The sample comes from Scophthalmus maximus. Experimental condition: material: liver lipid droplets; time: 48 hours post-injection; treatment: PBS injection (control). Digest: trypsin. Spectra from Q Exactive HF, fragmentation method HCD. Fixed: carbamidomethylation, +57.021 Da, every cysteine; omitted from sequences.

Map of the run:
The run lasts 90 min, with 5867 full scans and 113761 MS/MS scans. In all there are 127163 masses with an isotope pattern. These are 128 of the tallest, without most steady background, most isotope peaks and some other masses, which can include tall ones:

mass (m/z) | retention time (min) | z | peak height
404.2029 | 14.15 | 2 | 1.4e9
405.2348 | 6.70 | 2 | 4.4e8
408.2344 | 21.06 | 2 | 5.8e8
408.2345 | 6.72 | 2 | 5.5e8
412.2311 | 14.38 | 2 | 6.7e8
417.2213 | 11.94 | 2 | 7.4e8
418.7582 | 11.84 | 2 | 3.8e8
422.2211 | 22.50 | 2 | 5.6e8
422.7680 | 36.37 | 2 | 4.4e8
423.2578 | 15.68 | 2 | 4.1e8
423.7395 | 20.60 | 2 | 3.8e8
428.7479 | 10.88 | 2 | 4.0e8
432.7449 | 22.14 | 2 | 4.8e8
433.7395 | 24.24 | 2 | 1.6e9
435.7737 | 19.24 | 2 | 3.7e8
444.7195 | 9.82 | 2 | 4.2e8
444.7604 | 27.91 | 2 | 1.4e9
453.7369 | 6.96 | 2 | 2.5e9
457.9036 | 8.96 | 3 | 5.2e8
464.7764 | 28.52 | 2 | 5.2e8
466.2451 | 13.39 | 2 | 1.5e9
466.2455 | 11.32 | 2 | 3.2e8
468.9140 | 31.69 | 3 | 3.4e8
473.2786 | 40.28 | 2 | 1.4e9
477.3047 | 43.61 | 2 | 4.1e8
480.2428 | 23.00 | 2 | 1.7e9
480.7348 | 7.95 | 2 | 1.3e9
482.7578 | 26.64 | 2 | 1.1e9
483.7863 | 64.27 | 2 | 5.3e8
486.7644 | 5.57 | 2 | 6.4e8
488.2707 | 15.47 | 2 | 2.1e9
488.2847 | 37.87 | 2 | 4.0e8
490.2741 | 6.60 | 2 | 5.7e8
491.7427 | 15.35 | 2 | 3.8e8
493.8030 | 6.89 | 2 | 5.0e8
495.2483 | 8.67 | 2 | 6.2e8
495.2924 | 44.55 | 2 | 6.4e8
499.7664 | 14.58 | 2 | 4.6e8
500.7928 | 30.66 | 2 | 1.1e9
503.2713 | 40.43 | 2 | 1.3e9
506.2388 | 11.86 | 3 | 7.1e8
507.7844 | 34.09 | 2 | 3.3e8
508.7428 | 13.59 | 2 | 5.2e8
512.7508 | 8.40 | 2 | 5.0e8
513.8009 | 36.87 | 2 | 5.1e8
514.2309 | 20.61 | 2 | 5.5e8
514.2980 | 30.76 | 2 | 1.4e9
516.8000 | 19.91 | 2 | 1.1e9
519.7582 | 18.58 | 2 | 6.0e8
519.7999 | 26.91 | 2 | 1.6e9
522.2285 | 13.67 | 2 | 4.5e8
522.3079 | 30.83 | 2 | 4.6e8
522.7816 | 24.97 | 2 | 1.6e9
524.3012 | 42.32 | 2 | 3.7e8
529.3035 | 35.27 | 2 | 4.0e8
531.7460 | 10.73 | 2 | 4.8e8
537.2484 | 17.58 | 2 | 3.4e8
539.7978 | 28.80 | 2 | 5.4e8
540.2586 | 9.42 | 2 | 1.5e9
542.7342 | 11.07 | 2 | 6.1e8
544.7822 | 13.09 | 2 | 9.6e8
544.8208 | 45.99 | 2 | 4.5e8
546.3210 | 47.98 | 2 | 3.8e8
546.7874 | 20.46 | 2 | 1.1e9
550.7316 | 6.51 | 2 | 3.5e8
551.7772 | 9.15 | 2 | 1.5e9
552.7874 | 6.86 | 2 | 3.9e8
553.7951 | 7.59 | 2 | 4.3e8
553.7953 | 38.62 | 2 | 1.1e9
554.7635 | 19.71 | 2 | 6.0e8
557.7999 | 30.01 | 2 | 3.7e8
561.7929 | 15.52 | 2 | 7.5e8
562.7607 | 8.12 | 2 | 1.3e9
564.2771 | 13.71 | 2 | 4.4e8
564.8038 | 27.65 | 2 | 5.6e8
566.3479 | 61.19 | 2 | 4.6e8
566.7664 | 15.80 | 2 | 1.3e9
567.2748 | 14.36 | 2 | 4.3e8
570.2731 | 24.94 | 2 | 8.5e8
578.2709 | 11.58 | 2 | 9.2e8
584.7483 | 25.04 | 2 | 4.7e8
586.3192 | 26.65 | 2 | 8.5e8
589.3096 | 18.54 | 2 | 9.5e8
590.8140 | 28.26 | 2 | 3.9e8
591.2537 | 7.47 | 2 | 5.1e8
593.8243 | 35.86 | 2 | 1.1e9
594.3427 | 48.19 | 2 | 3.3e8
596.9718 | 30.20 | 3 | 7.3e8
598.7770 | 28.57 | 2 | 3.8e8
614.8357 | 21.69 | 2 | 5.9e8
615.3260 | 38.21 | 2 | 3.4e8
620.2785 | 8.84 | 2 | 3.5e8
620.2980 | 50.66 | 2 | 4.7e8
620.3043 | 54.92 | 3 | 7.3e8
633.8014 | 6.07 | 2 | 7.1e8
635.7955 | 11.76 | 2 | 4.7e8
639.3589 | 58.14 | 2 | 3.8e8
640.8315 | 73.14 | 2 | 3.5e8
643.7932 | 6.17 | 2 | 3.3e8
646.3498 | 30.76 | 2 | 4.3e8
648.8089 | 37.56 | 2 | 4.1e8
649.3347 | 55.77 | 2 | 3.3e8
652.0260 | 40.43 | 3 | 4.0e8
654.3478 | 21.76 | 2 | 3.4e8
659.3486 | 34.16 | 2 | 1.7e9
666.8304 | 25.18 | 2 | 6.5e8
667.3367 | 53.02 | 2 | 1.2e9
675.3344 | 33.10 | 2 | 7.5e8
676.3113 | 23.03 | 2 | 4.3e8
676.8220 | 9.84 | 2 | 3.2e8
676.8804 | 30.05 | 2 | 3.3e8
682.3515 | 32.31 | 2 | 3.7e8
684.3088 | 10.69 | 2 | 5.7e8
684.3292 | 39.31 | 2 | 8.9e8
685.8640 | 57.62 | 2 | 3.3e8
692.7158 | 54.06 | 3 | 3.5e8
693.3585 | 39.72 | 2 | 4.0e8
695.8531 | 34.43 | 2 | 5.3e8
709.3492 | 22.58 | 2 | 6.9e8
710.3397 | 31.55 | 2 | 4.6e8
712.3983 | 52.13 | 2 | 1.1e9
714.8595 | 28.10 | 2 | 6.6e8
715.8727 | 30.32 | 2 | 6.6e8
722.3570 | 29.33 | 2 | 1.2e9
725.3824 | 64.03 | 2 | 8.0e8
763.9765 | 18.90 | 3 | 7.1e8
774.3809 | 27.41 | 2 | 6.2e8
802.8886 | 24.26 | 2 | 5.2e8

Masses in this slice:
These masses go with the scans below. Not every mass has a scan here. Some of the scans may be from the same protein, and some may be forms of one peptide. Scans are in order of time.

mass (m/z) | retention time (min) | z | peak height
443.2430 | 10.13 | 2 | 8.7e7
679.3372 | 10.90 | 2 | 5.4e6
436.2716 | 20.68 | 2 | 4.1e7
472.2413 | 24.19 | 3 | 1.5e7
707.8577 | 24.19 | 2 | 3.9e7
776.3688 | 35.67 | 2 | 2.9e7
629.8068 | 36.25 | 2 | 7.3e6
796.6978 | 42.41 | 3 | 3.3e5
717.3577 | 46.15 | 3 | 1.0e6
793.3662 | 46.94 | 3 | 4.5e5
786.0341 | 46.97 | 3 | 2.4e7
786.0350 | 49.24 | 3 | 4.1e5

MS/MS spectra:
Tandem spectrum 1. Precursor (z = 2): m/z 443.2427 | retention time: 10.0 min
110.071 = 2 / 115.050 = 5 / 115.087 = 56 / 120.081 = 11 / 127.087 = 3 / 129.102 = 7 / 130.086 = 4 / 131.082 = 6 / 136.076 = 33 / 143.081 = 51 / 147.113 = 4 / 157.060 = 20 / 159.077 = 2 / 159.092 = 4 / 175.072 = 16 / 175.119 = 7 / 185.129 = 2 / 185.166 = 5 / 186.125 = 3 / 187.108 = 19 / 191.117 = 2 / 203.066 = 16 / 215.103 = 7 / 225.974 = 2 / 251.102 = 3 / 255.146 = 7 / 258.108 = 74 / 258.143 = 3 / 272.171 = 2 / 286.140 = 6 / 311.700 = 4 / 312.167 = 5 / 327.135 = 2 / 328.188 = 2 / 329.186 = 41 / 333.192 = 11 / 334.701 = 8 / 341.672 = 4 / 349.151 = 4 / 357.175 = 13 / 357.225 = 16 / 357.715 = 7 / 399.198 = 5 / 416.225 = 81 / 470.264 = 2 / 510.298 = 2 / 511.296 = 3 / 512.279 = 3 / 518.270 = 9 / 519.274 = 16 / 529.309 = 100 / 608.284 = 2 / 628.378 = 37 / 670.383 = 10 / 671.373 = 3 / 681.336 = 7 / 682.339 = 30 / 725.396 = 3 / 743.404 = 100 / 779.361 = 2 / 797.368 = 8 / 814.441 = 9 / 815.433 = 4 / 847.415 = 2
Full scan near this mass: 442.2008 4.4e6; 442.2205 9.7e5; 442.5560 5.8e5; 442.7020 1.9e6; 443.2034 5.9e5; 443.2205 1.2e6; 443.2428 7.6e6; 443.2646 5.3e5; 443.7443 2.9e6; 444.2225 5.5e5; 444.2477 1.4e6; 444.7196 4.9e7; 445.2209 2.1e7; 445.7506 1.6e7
Peak labels:
- 175.119: y1
- 272.171: y2
- 416.225: y4
- 529.309: y5
- 628.378: y6
- 743.404: y7
- 814.441: y8
- 143.081: b2
- 258.108: b3
- 357.175: b4
- 470.264: b5
- 255.146: y2-NH3
- 312.167: y3-NH3
- 399.198: y4-NH3
- 511.296: y5-H2O
- 512.279: y5-NH3
- 725.396: y7-H2O
- 115.087: a2
- 187.108: int DV-CO
- 215.103: int DV
- 258.143: int ISG
- 286.140: int ADV
- 328.188: int DVI
Plausible peptides:
- AADVISGPR: 0.99

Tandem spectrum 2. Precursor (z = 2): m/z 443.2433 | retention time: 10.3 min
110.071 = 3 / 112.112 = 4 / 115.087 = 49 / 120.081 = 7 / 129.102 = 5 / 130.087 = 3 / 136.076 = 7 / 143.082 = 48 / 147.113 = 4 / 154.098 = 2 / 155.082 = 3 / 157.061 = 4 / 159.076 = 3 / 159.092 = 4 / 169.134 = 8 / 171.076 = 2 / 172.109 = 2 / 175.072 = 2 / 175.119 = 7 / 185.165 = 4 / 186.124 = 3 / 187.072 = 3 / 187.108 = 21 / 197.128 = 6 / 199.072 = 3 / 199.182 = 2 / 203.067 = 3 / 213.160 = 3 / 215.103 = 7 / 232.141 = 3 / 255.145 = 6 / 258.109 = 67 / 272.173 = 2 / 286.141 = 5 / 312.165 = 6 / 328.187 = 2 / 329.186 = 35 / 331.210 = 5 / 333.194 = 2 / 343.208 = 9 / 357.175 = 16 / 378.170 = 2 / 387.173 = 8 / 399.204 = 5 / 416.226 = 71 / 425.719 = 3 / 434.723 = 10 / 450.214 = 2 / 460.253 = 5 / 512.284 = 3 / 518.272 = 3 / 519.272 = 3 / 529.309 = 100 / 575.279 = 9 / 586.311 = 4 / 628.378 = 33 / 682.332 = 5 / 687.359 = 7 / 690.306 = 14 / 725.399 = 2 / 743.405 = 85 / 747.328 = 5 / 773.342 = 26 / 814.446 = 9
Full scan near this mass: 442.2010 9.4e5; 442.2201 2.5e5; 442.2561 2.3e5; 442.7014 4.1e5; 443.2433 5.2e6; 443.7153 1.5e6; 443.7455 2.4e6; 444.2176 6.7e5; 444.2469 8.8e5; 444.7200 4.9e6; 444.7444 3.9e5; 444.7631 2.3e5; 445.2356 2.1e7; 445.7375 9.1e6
The same precursor as scan 1 and at about the same time. The peaks in common include scan 1's b4, y1, y2, y4, y5, y6, y7 and y8.
Peak labels:
- 175.119: y1
- 272.173: y2
- 416.226: y4
- 529.309: y5
- 628.378: y6
- 743.405: y7
- 814.446: y8
- 143.082: b2
- 258.109: b3
- 357.175: b4
- 255.145: y2-NH3
- 312.165: y3-NH3
- 512.284: y5-NH3
- 725.399: y7-H2O
- 115.087: a2
- 155.082: int GP
- 159.076: int AD-CO
- 185.165: int VI-CO
- 187.072: int AD
- 187.108: int DV-CO
- 213.160: int VI
- 215.103: int DV
- 286.141: int ADV
- 328.187: int DVI
Plausible peptides:
- AADVISGPR: 0.99

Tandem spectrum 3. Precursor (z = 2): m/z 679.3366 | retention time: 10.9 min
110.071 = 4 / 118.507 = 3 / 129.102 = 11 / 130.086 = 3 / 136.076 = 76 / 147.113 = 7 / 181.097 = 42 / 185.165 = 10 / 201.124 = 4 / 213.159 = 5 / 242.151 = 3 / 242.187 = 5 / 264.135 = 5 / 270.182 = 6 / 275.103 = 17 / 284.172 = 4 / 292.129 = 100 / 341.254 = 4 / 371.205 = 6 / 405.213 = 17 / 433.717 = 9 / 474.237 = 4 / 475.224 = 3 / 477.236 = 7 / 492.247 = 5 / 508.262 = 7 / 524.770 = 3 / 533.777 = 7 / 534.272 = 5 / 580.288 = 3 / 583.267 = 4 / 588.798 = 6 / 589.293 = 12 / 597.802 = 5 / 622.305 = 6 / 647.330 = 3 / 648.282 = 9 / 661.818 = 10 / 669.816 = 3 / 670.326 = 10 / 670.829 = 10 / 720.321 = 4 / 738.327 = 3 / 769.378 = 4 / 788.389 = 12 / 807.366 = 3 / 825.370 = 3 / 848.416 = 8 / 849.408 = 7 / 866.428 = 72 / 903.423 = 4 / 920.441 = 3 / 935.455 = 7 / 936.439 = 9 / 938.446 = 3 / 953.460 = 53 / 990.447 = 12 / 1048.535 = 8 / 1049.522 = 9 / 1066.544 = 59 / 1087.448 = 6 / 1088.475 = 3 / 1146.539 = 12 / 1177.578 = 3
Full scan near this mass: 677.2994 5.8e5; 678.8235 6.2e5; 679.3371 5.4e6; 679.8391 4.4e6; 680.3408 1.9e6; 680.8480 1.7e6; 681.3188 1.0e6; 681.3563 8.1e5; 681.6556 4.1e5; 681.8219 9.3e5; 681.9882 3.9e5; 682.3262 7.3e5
Peak labels:
- 147.113: y1
- 284.172: y2
- 371.205: y3
- 508.262: y4
- 622.305: y5
- 769.378: y6
- 866.428: y7
- 433.717: y7++
- 953.460: y8
- 477.236: y8++
- 1066.544: y9
- 533.777: y9++
- 597.802: y10++
- 292.129: b2
- 405.213: b3
- 492.247: b4
- 589.293: b5
- 129.102: y1-H2O
- 130.086: y1-NH3
- 848.416: y7-H2O
- 849.408: y7-NH3
- 935.455: y8-H2O
- 936.439: y8-NH3
- 1048.535: y9-H2O
- 1049.522: y9-NH3
- 524.770: y9-H2O++
- 1177.578: y10-NH3
- 588.798: y10-H2O++
- 275.103: b2-NH3
- 474.237: b4-H2O
- 264.135: a2
- 670.326: prec-H2O++
- 670.829: prec-NH3++
- 201.124: int LS
- 242.151: int QL
- 583.267: int PFNHS
- 720.321: int PFNHSH
- 110.071: imm(H)
- 136.076: imm(Y)
Plausible peptides:
- YQLSPFNHSHK: 0.99

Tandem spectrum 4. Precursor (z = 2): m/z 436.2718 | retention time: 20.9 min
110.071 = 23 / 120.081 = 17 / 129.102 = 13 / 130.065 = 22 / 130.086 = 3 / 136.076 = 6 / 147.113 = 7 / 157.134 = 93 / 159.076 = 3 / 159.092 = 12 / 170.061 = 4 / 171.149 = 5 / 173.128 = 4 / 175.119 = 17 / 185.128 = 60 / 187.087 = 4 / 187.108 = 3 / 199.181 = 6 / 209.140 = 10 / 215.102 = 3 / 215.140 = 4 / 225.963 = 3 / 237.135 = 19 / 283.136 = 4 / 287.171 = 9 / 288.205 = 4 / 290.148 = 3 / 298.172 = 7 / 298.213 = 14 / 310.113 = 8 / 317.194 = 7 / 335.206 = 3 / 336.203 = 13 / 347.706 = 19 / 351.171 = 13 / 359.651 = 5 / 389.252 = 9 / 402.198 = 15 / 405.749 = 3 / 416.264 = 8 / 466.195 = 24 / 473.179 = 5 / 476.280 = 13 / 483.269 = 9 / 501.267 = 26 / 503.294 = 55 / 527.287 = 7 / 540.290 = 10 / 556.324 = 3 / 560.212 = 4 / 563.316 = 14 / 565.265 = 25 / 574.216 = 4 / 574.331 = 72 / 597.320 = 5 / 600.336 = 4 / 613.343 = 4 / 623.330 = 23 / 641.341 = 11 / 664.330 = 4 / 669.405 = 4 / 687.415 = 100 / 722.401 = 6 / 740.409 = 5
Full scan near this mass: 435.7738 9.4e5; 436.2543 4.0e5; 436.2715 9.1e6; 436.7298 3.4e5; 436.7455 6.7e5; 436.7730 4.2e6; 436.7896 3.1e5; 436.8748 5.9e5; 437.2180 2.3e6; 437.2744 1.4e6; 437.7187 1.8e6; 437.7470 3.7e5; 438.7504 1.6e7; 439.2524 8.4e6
Peak labels:
- 175.119: y1
- 317.194: y3
- 416.264: y4
- 503.294: y5
- 574.331: y6
- 687.415: y7
- 185.128: b2
- 298.213: b3
- 556.324: y6-H2O
- 669.405: y7-H2O
- 335.206: y7-H2O++
- 157.134: a2
- 159.076: int AS
- 187.108: int SV
Plausible peptides:
- AILASVAAR: 0.99
Probably co-isolated: HVVFGTVVDGM(ox)K (3+), giving y1 147.113, b2 237.135, b3 336.203, y3 351.171, y4 466.195, b4 483.269, b5 540.290, y5 565.265, b6 641.341, y6 664.330, b7 740.409

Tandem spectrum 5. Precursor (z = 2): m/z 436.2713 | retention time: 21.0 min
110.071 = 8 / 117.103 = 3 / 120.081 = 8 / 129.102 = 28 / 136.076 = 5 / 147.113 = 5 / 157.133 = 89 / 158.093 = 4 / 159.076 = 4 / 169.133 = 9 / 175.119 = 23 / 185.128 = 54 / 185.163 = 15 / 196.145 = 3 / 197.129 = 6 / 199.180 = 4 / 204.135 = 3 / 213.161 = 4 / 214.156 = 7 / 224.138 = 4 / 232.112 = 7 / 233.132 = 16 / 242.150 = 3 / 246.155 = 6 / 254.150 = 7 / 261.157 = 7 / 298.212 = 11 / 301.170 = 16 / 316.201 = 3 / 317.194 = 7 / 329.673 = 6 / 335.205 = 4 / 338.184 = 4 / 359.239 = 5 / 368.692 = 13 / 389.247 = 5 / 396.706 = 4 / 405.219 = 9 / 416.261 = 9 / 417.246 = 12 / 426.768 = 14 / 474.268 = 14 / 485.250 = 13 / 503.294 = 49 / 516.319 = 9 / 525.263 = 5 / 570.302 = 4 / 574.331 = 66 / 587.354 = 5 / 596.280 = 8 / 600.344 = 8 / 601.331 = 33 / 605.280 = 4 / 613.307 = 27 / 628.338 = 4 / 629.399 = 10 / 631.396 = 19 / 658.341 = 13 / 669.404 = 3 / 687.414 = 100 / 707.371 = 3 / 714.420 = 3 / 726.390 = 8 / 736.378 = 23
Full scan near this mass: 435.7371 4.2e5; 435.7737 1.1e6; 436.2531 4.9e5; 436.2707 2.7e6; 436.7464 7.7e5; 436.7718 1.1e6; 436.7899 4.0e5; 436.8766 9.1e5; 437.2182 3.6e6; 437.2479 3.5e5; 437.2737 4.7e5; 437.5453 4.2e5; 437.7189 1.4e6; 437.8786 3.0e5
Same precursor as scan 4 and at about the same time. Recurring here: scan 4's b2, b3, y1, y3, y4, y5, y6 and y7.
Peak labels:
- 175.119: y1
- 246.155: y2
- 317.194: y3
- 416.261: y4
- 503.294: y5
- 574.331: y6
- 687.414: y7
- 185.128: b2
- 298.212: b3
- 158.093: y1-NH3
- 669.404: y7-H2O
- 335.205: y7-H2O++
- 157.133: a2
- 159.076: int AS
- 242.150: int VAA
Plausible peptides:
- AILASVAAR: 0.99

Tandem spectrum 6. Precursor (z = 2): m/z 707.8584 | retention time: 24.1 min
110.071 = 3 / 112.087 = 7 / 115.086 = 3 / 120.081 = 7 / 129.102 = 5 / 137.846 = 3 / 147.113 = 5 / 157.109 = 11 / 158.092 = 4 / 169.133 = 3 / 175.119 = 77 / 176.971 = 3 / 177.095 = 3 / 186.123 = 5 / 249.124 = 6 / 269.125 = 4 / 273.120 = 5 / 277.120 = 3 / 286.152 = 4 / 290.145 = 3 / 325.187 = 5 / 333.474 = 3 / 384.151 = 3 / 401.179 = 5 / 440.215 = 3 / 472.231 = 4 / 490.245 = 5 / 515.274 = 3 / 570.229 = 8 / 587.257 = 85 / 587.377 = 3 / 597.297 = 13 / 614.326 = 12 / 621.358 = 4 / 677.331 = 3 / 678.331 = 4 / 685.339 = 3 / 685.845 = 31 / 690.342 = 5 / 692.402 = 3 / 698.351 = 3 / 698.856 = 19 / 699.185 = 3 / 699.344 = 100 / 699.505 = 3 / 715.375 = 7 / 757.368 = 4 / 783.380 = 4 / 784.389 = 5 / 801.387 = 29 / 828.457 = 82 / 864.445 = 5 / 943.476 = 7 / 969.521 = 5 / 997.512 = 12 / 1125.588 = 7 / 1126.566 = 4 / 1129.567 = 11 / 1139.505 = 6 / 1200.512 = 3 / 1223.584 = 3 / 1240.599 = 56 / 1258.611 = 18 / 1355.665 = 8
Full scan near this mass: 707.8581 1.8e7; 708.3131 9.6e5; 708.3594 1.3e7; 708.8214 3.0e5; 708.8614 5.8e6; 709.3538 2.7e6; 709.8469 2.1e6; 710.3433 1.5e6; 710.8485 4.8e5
Peak labels:
- 175.119: y1
- 290.145: y2
- 614.326: y5
- 715.375: y6
- 828.457: y7
- 943.476: y8
- 1129.567: y9
- 1258.611: y10
- 286.152: b2
- 472.231: b3
- 587.257: b4
- 801.387: b6
- 997.512: b8
- 1240.599: b10
- 157.109: y1-H2O
- 158.092: y1-NH3
- 273.120: y2-NH3
- 401.179: y3-NH3
- 597.297: y5-NH3
- 698.351: y6-NH3
- 269.125: b2-NH3
- 570.229: b4-NH3
- 783.380: b6-H2O
- 1223.584: b10-NH3
- 969.521: a8
- 698.856: prec-H2O++
- 699.344: prec-NH3++
- 325.187: int PVQ
- 440.215: int PVQD
- 112.087: imm(R-NH3)
Plausible peptides:
- REWDLTPVQDR: 0.99
Probably co-isolated: FEDCGDAPLTYK (2+), giving y1 147.113, b2 277.120, y5 621.358, y6 692.402, y8 864.445, y10 1139.505

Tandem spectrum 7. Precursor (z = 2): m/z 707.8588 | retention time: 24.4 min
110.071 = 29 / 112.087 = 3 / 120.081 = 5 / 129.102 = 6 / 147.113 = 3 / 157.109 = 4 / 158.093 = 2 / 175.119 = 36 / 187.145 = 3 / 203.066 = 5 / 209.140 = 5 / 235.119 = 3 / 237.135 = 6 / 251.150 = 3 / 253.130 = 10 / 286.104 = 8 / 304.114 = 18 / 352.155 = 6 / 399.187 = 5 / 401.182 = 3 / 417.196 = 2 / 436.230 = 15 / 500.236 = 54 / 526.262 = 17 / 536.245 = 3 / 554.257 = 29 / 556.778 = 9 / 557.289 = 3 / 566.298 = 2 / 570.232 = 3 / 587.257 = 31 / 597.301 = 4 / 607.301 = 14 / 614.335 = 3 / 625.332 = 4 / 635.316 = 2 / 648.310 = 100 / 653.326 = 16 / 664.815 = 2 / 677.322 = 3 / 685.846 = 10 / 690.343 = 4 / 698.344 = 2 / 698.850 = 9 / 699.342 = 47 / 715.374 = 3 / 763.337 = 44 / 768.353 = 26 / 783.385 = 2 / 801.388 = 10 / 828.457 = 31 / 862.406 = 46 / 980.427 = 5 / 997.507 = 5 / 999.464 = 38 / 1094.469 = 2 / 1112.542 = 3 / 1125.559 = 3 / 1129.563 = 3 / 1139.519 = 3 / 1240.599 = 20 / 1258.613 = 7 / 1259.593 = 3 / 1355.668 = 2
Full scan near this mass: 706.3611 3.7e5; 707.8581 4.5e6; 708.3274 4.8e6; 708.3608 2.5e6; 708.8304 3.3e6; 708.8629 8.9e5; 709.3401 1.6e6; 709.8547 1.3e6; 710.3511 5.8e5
The same precursor as scan 6 and at about the same time. The peaks in common include that scan's b6, b8, b10, y1, y6, y7, y9 and y10.
Peak labels:
- 175.119: y1
- 715.374: y6
- 828.457: y7
- 1129.563: y9
- 1258.613: y10
- 587.257: b4
- 801.388: b6
- 997.507: b8
- 1125.559: b9
- 1240.599: b10
- 157.109: y1-H2O
- 158.093: y1-NH3
- 401.182: y3-NH3
- 597.301: y5-NH3
- 698.344: y6-NH3
- 1112.542: y9-NH3
- 556.778: y9-NH3++
- 570.232: b4-NH3
- 783.385: b6-H2O
- 698.850: prec-H2O++
- 699.342: prec-NH3++
- 112.087: imm(R-NH3)
Plausible peptides:
- REWDLTPVQDR: 0.99

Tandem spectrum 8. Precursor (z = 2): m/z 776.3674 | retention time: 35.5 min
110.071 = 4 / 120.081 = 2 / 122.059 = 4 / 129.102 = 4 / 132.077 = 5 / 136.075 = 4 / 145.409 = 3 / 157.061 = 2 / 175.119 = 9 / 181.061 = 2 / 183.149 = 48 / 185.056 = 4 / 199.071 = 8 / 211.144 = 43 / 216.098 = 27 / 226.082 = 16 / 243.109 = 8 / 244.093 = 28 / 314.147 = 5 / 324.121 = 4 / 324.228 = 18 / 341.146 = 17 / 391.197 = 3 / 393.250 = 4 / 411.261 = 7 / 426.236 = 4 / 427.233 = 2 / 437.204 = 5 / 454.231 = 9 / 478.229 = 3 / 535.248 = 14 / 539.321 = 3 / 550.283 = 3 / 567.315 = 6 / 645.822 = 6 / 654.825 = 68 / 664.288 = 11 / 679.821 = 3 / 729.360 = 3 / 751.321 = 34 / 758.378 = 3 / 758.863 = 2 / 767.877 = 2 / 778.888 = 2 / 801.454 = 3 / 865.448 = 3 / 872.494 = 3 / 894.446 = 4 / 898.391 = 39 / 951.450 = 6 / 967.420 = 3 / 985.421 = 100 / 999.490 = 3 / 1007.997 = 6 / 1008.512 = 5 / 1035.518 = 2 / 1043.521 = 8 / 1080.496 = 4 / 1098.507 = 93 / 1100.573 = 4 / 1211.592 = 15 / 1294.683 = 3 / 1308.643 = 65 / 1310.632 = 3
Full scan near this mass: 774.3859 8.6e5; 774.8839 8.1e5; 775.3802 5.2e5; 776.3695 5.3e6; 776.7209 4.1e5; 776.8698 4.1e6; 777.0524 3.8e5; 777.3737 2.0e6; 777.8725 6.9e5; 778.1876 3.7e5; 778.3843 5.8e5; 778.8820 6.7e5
Peak labels:
- 175.119: y1
- 391.197: y3
- 478.229: y4
- 535.248: y5
- 664.288: y6
- 751.321: y7
- 898.391: y8
- 985.421: y9
- 1098.507: y10
- 1211.592: y11
- 1308.643: y12
- 654.825: y12++
- 244.093: b2
- 341.146: b3
- 454.231: b4
- 567.315: b5
- 967.420: y9-H2O
- 1080.496: y10-H2O
- 645.822: y12-H2O++
- 226.082: b2-H2O
- 324.121: b3-NH3
- 437.204: b4-NH3
- 550.283: b5-NH3
- 216.098: a2
- 426.236: a4
- 539.321: a5
- 183.149: int PI-CO
- 211.144: int PI
- 324.228: int PIL
- 411.261: int PILS
- 120.081: imm(F)
Plausible peptides:
- NEPILSFSEGSSER: 0.99
Probably co-isolated: NQALNTDNYGHDLASVQALQR (3+), giving b2 243.109, b3 314.147, b4 427.233, y7 801.454, y8 872.494, y12 1294.683

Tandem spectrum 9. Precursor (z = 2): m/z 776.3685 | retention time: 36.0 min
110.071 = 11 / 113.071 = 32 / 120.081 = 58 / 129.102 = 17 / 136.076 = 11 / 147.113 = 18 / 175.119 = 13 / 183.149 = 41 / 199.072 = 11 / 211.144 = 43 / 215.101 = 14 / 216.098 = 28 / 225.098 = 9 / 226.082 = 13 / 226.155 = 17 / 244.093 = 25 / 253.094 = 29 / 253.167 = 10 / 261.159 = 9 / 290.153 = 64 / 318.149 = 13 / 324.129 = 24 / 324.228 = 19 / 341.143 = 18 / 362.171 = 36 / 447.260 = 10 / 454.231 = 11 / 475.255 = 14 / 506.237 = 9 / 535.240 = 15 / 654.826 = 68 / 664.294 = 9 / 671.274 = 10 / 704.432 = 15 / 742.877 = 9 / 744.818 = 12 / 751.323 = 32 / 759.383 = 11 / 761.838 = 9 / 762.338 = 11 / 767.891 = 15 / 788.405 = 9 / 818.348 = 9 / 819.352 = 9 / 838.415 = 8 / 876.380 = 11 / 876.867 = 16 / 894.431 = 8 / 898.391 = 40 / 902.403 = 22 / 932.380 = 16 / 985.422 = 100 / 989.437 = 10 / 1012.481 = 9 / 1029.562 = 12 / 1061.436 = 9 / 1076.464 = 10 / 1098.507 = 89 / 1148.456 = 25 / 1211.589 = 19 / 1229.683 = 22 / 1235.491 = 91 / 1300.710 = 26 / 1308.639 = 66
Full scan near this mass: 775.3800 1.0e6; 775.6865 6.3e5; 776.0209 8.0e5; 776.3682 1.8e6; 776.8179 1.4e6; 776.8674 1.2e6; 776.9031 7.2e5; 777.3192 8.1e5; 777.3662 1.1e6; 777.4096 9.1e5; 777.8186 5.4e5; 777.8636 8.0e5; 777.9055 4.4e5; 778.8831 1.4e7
The same precursor as scan 8 and at about the same time. Shared peaks include scan 8's y6, y7, y8, y9, y10, y11, y12 and y12++.
Peak labels:
- 175.119: y1
- 664.294: y6
- 751.323: y7
- 898.391: y8
- 985.422: y9
- 1098.507: y10
- 1211.589: y11
- 1308.639: y12
- 654.826: y12++
- 244.093: b2
- 341.143: b3
- 454.231: b4
- 226.082: b2-H2O
- 216.098: a2
- 183.149: int PI-CO
- 211.144: int PI
- 324.228: int PIL
- 120.081: imm(F)
Plausible peptides:
- NEPILSFSEGSSER: 0.99

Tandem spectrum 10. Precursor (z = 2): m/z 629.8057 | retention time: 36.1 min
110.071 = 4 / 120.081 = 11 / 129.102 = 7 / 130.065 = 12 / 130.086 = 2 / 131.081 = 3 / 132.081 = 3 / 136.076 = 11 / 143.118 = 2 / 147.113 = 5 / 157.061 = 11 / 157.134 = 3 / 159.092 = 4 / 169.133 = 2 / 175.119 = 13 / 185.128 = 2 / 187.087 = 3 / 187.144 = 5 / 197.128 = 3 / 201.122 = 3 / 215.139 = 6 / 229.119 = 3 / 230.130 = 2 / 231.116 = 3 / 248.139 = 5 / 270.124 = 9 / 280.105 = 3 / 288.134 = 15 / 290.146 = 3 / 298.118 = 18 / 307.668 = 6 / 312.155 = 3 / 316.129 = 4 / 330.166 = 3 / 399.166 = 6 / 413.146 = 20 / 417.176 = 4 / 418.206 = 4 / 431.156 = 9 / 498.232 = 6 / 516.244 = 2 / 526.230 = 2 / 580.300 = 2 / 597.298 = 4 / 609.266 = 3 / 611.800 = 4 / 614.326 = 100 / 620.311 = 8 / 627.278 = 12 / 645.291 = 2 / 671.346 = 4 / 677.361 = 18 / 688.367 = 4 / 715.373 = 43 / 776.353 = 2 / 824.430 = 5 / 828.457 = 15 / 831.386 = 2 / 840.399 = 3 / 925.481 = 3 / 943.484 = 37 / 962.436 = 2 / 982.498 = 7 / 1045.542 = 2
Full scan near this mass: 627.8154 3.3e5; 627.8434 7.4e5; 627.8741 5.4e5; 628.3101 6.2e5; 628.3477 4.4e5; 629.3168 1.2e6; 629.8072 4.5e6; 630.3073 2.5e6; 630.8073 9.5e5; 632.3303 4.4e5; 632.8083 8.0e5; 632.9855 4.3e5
Relative to scan 6, this peptide measures about 156.11 Da lighter. Recurring here: scan 6's y1, y2, y5, y6, y7 and y8. Moved by the same mass: scan 6's b3 to 316.129 (b2 here), b4 to 431.156 (b3 here), b6 to 645.291 (b5 here).
Peak labels:
- 175.119: y1
- 290.146: y2
- 418.206: y3
- 614.326: y5
- 307.668: y5++
- 715.373: y6
- 828.457: y7
- 943.484: y8
- 316.129: b2
- 431.156: b3
- 645.291: b5
- 597.298: y5-NH3
- 925.481: y8-H2O
- 298.118: b2-H2O
- 413.146: b3-H2O
- 526.230: b4-H2O
- 627.278: b5-H2O
- 288.134: a2
- 169.133: int PV-CO
- 187.144: int LT-CO
- 197.128: int PV
- 201.122: int DL-CO
- 215.139: int LT
- 229.119: int DL
- 312.155: int DLT-H2O
- 330.166: int DLT
- 516.244: int WDLT
- 159.092: imm(W)
Plausible peptides:
- EWDLTPVQDR: 0.99

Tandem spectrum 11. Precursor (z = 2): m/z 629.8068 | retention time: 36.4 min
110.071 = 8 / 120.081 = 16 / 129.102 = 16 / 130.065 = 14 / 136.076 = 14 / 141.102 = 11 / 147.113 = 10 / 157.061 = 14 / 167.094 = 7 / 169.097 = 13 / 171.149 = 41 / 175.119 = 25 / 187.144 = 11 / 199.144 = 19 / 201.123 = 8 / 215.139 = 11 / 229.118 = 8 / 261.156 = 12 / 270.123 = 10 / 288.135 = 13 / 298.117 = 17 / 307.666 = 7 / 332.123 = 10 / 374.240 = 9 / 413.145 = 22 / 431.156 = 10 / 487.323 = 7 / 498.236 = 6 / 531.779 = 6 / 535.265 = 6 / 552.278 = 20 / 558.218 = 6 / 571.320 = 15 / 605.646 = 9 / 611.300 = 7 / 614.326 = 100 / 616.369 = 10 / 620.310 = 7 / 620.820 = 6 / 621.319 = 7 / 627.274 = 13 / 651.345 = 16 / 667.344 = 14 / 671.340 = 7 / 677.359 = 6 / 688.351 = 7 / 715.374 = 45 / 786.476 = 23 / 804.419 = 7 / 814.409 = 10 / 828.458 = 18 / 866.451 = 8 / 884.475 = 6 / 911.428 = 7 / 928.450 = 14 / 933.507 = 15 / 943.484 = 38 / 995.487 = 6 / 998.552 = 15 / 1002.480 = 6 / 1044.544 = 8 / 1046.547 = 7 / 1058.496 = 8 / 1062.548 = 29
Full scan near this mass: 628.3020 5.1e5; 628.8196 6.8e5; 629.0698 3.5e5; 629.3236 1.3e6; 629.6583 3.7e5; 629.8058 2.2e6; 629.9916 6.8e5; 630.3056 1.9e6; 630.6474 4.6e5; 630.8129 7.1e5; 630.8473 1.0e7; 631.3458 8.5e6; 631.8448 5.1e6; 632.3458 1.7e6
Same precursor as scan 10 and at about the same time. Shared peaks include scan 10's b3, y1, y5, y5++, y6, y7 and y8.
Peak labels:
- 175.119: y1
- 614.326: y5
- 307.666: y5++
- 715.374: y6
- 828.458: y7
- 943.484: y8
- 431.156: b3
- 298.117: b2-H2O
- 413.145: b3-H2O
- 627.274: b5-H2O
- 288.135: a2
Plausible peptides:
- EWDLTPVQDR: 0.99

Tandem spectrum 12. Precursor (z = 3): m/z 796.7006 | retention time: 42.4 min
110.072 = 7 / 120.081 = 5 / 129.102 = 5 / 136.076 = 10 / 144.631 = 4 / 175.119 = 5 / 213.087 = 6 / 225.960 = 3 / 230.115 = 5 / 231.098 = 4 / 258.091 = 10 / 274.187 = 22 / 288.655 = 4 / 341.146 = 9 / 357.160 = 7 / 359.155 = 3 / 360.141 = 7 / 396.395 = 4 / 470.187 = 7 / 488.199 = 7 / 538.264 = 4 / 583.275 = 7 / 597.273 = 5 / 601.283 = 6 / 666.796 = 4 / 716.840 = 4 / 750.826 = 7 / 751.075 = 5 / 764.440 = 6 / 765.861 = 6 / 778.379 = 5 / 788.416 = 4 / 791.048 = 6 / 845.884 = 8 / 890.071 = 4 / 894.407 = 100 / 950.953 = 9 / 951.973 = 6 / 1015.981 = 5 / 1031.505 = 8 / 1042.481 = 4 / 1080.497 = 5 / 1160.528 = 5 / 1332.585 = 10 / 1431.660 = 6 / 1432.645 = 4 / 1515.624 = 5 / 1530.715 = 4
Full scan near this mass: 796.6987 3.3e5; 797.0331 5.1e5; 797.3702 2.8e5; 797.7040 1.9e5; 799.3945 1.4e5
Peak labels:
- 175.119: y1
- 274.187: y2
- 1031.505: y8
- 1160.528: y9
- 1332.585: y11
- 666.796: y11++
- 1431.660: y12
- 1530.715: y13
- 765.861: y13++
- 845.884: y14++
- 894.407: y15++
- 950.953: y16++
- 230.115: b3
- 359.155: b4
- 488.199: b5
- 601.283: b6
- 341.146: b4-H2O
- 470.187: b5-H2O
- 583.275: b6-H2O
- 213.087: int TE-H2O
- 231.098: int TE
- 258.091: int PC
- 357.160: int PCV
- 360.141: int TEE
- 110.072: imm(H)
Plausible peptides:
- GATEEIPCVVGDEHVW(diox)TSDVR: 0.80

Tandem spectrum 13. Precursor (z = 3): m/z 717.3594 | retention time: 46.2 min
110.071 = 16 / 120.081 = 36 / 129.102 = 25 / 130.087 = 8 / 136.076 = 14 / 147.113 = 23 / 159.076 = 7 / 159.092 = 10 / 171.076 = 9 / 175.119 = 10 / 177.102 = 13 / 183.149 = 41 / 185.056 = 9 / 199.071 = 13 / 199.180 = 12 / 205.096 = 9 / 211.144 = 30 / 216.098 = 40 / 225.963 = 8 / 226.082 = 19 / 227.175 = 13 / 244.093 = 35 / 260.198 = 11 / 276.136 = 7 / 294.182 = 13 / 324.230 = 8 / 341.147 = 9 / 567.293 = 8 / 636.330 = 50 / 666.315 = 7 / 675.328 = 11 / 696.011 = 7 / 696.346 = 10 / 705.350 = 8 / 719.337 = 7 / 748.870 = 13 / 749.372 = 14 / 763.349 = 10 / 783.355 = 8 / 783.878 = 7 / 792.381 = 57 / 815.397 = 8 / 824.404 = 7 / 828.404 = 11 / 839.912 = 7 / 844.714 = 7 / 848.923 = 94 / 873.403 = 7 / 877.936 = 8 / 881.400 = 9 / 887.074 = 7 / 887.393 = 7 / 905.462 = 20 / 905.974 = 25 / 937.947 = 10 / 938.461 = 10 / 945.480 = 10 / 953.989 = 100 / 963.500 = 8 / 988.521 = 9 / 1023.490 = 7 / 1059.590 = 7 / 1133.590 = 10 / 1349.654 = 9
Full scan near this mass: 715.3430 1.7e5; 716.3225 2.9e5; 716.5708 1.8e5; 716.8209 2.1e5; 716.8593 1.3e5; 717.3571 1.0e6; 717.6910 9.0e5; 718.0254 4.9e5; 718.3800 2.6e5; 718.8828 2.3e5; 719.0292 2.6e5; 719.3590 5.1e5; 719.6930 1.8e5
Relative to scan 9, the neutral mass is about 598.33 Da heavier. Recurring here: scan 9's b2 and b3. Moved by the same mass, divided by the ion's charge: that scan's y7 to 1349.654 (y12 here), y12++ to 953.989 (y17++ here).
Peak labels:
- 147.113: y1
- 260.198: y2
- 1133.590: y10
- 567.293: y10++
- 1349.654: y12
- 675.328: y12++
- 748.870: y13++
- 792.381: y14++
- 848.923: y15++
- 905.462: y16++
- 953.989: y17++
- 244.093: b2
- 341.147: b3
- 129.102: y1-H2O
- 130.087: y1-NH3
- 666.315: y12-H2O++
- 783.878: y14-NH3++
- 839.912: y15-H2O++
- 945.480: y17-NH3++
- 226.082: b2-H2O
- 636.330: b6-H2O
- 216.098: a2
- 183.149: int PI-CO
- 199.180: int IL-CO
- 211.144: int PI
- 227.175: int IL
- 324.230: int PIL
- 120.081: imm(F)
- 749.372: y13++ iso1
Plausible peptides:
- NEPILSFSEGSSERDELLK: 0.99

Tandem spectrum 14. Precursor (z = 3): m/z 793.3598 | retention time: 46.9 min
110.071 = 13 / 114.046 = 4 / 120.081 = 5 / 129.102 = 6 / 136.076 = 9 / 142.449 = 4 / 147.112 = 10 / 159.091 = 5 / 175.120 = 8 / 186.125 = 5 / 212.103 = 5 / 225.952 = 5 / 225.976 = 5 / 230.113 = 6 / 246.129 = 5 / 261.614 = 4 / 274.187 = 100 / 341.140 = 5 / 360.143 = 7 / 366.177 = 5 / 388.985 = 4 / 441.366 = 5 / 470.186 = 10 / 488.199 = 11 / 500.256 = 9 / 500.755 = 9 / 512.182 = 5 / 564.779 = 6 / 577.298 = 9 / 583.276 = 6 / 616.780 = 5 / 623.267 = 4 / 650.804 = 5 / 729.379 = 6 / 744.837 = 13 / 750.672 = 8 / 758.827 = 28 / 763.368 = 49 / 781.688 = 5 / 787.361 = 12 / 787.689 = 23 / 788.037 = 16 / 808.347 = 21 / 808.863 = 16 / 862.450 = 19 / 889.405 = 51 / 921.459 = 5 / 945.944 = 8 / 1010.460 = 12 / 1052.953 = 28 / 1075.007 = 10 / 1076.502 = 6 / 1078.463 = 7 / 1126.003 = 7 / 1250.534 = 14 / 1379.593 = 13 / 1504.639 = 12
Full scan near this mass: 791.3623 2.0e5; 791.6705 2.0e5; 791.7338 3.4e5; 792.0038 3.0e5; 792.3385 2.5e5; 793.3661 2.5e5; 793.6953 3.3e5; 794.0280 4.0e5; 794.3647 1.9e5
Peak labels:
- 175.120: y1
- 274.187: y2
- 577.298: y5
- 763.368: y6
- 862.450: y7
- 500.256: y8++
- 564.779: y9++
- 889.405: y15++
- 945.944: y16++
- 1010.460: y17++
- 230.113: b3
- 488.199: b5
- 1250.534: b12
- 1379.593: b13
- 758.827: b14++
- 808.347: b15++
- 1052.953: b19++
- 212.103: b3-H2O
- 341.140: b4-H2O
- 470.186: b5-H2O
- 583.276: b6-H2O
- 787.361: prec-H2O+++
- 787.689: prec-NH3+++
- 360.143: int TEE
- 366.177: int EHV
- 110.071: imm(H)
- 159.091: imm(W)
- 500.755: y8++ iso1
Plausible peptides:
- GATEEIPCVVGDEHVWTSDVR, carrying a sodium ion in place of a proton (+21.982 Da) at an undetermined site: 0.90

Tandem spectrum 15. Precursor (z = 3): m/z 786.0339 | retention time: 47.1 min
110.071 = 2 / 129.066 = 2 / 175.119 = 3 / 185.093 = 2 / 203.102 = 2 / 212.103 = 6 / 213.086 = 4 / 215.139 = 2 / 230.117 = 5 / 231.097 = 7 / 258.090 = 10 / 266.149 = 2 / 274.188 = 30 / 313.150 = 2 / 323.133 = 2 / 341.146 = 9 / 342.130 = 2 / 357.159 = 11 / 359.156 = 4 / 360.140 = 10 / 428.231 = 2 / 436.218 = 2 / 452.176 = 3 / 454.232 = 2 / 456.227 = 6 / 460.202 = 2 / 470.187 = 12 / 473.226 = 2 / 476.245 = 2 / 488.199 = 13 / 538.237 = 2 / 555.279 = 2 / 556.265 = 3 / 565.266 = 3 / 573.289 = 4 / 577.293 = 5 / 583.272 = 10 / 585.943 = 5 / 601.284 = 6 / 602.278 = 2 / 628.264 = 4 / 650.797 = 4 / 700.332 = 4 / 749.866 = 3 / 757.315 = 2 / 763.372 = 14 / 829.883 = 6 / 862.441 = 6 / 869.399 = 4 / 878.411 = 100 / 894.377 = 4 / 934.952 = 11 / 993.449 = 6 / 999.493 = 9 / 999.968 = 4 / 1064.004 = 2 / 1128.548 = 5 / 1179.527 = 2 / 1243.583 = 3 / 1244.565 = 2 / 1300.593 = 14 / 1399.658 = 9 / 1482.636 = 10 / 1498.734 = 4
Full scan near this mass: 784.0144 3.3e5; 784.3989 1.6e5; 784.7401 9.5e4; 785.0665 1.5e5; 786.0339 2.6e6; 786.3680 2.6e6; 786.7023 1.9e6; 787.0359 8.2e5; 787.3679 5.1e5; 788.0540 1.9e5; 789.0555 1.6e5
Relative to scan 14, this peptide measures about 21.98 Da lighter. Shared peaks include scan 14's b3, b5, y1, y2, y5, y6 and y7. Moved by the same mass, divided by the ion's charge: that scan's y15++ to 878.411, y16++ to 934.952.
Peak labels:
- 175.119: y1
- 274.188: y2
- 476.245: y4
- 577.293: y5
- 763.372: y6
- 862.441: y7
- 999.493: y8
- 1128.548: y9
- 1243.583: y10
- 1300.593: y11
- 650.797: y11++
- 1399.658: y12
- 700.332: y12++
- 1498.734: y13
- 749.866: y13++
- 829.883: y14++
- 878.411: y15++
- 934.952: y16++
- 1064.004: y18++
- 129.066: b2
- 230.117: b3
- 359.156: b4
- 488.199: b5
- 601.284: b6
- 556.265: y9-NH3++
- 869.399: y15-H2O++
- 212.103: b3-H2O
- 341.146: b4-H2O
- 470.187: b5-H2O
- 583.272: b6-H2O
- 460.202: a5
- 573.289: a6
- 203.102: int TE-CO
- 213.086: int TE-H2O
- 231.097: int TE
- 258.090: int PC
- 342.130: int TEE-H2O
- 357.159: int PCV
- 360.140: int TEE
- 456.227: int PCVV
- 473.226: int TEEI
- 110.071: imm(H)
Plausible peptides:
- GATEEIPCVVGDEHVWTSDVR: 0.99

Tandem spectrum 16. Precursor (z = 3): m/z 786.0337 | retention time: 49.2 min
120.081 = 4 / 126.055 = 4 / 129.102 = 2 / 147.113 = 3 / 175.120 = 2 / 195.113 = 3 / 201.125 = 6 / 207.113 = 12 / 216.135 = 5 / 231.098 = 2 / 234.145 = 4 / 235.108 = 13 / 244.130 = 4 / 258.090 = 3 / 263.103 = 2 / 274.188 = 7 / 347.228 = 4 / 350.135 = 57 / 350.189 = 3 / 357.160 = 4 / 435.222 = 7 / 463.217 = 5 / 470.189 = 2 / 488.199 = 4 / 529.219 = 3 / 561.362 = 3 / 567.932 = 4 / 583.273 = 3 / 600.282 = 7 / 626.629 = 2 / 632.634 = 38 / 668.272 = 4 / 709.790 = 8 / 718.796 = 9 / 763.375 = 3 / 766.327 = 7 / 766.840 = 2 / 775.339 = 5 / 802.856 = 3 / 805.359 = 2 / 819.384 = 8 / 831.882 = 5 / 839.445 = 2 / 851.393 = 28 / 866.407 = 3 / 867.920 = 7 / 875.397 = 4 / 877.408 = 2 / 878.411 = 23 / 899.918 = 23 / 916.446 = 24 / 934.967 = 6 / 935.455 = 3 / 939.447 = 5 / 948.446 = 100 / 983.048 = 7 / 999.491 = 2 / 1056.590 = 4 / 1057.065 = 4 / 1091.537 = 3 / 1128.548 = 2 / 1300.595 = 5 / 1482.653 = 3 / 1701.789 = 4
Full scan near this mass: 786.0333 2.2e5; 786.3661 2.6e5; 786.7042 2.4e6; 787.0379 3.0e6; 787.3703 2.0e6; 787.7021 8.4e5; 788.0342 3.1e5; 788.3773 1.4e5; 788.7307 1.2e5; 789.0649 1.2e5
Same precursor as scan 15, but 2 min later. The peaks in common include scan 15's b5, y1, y2, y6, y9, y11 and y15++.
Peak labels:
- 175.120: y1
- 274.188: y2
- 195.113: y3++
- 763.375: y6
- 1128.548: y9
- 1300.595: y11
- 878.411: y15++
- 488.199: b5
- 470.189: b5-H2O
- 583.273: b6-H2O
Plausible peptides:
- GATEEIPCVVGDEHVWTSDVR: 0.90
Probably co-isolated: SFDIPPPPM(ox)GPDHDYDTIISK (3+), giving y1 147.113, y2 234.145, b2 235.108, y3 347.228, b3 350.135, b4 463.217, y5 561.362, y9 1091.537, y15 1701.789

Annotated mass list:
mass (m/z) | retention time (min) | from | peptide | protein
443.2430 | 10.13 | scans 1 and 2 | AADVISGPR | Delta-1-pyrroline-5-carboxylate dehydrogenase, mitochondrial (A0A2U9BEG0)
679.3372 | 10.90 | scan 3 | YQLSPFNHSHK | Delta-1-pyrroline-5-carboxylate dehydrogenase, mitochondrial (A0A2U9BEG0)
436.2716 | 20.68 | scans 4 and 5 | AILASVAAR | Delta-1-pyrroline-5-carboxylate dehydrogenase, mitochondrial (A0A2U9BEG0)
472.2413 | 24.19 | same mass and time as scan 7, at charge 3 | REWDLTPVQDR | Delta-1-pyrroline-5-carboxylate dehydrogenase, mitochondrial (A0A2U9BEG0)
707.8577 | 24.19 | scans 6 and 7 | REWDLTPVQDR | Delta-1-pyrroline-5-carboxylate dehydrogenase, mitochondrial (A0A2U9BEG0)
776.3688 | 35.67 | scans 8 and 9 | NEPILSFSEGSSER | Delta-1-pyrroline-5-carboxylate dehydrogenase, mitochondrial (A0A2U9BEG0)
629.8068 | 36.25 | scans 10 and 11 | EWDLTPVQDR | Delta-1-pyrroline-5-carboxylate dehydrogenase, mitochondrial (A0A2U9BEG0)
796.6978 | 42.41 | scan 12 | GATEEIPCVVGDEHVW(diox)TSDVR (uncertain) | Delta-1-pyrroline-5-carboxylate dehydrogenase, mitochondrial (A0A2U9BEG0), if the peptide is right
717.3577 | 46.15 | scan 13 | NEPILSFSEGSSERDELLK | Delta-1-pyrroline-5-carboxylate dehydrogenase, mitochondrial (A0A2U9BEG0)
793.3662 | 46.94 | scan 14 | GATEEIPCVVGDEHVWTSDVR + a sodium ion in place of a proton (+21.982 Da) (site open) | Delta-1-pyrroline-5-carboxylate dehydrogenase, mitochondrial (A0A2U9BEG0)
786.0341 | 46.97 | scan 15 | GATEEIPCVVGDEHVWTSDVR | Delta-1-pyrroline-5-carboxylate dehydrogenase, mitochondrial (A0A2U9BEG0)
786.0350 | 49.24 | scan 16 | GATEEIPCVVGDEHVWTSDVR | Delta-1-pyrroline-5-carboxylate dehydrogenase, mitochondrial (A0A2U9BEG0)

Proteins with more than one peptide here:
- Scans 1, 2, 3, 4, 5, 6, 7, 8, 9, 10, 11, 13, 14, 15 and 16: 8 peptides of Delta-1-pyrroline-5-carboxylate dehydrogenase, mitochondrial (SMAX5B_005587, A0A2U9BEG0). These scans cover residues 30-48, 55-86, 101-120 and 127-135 of its 1889 residues. Scan 12 may belong here too.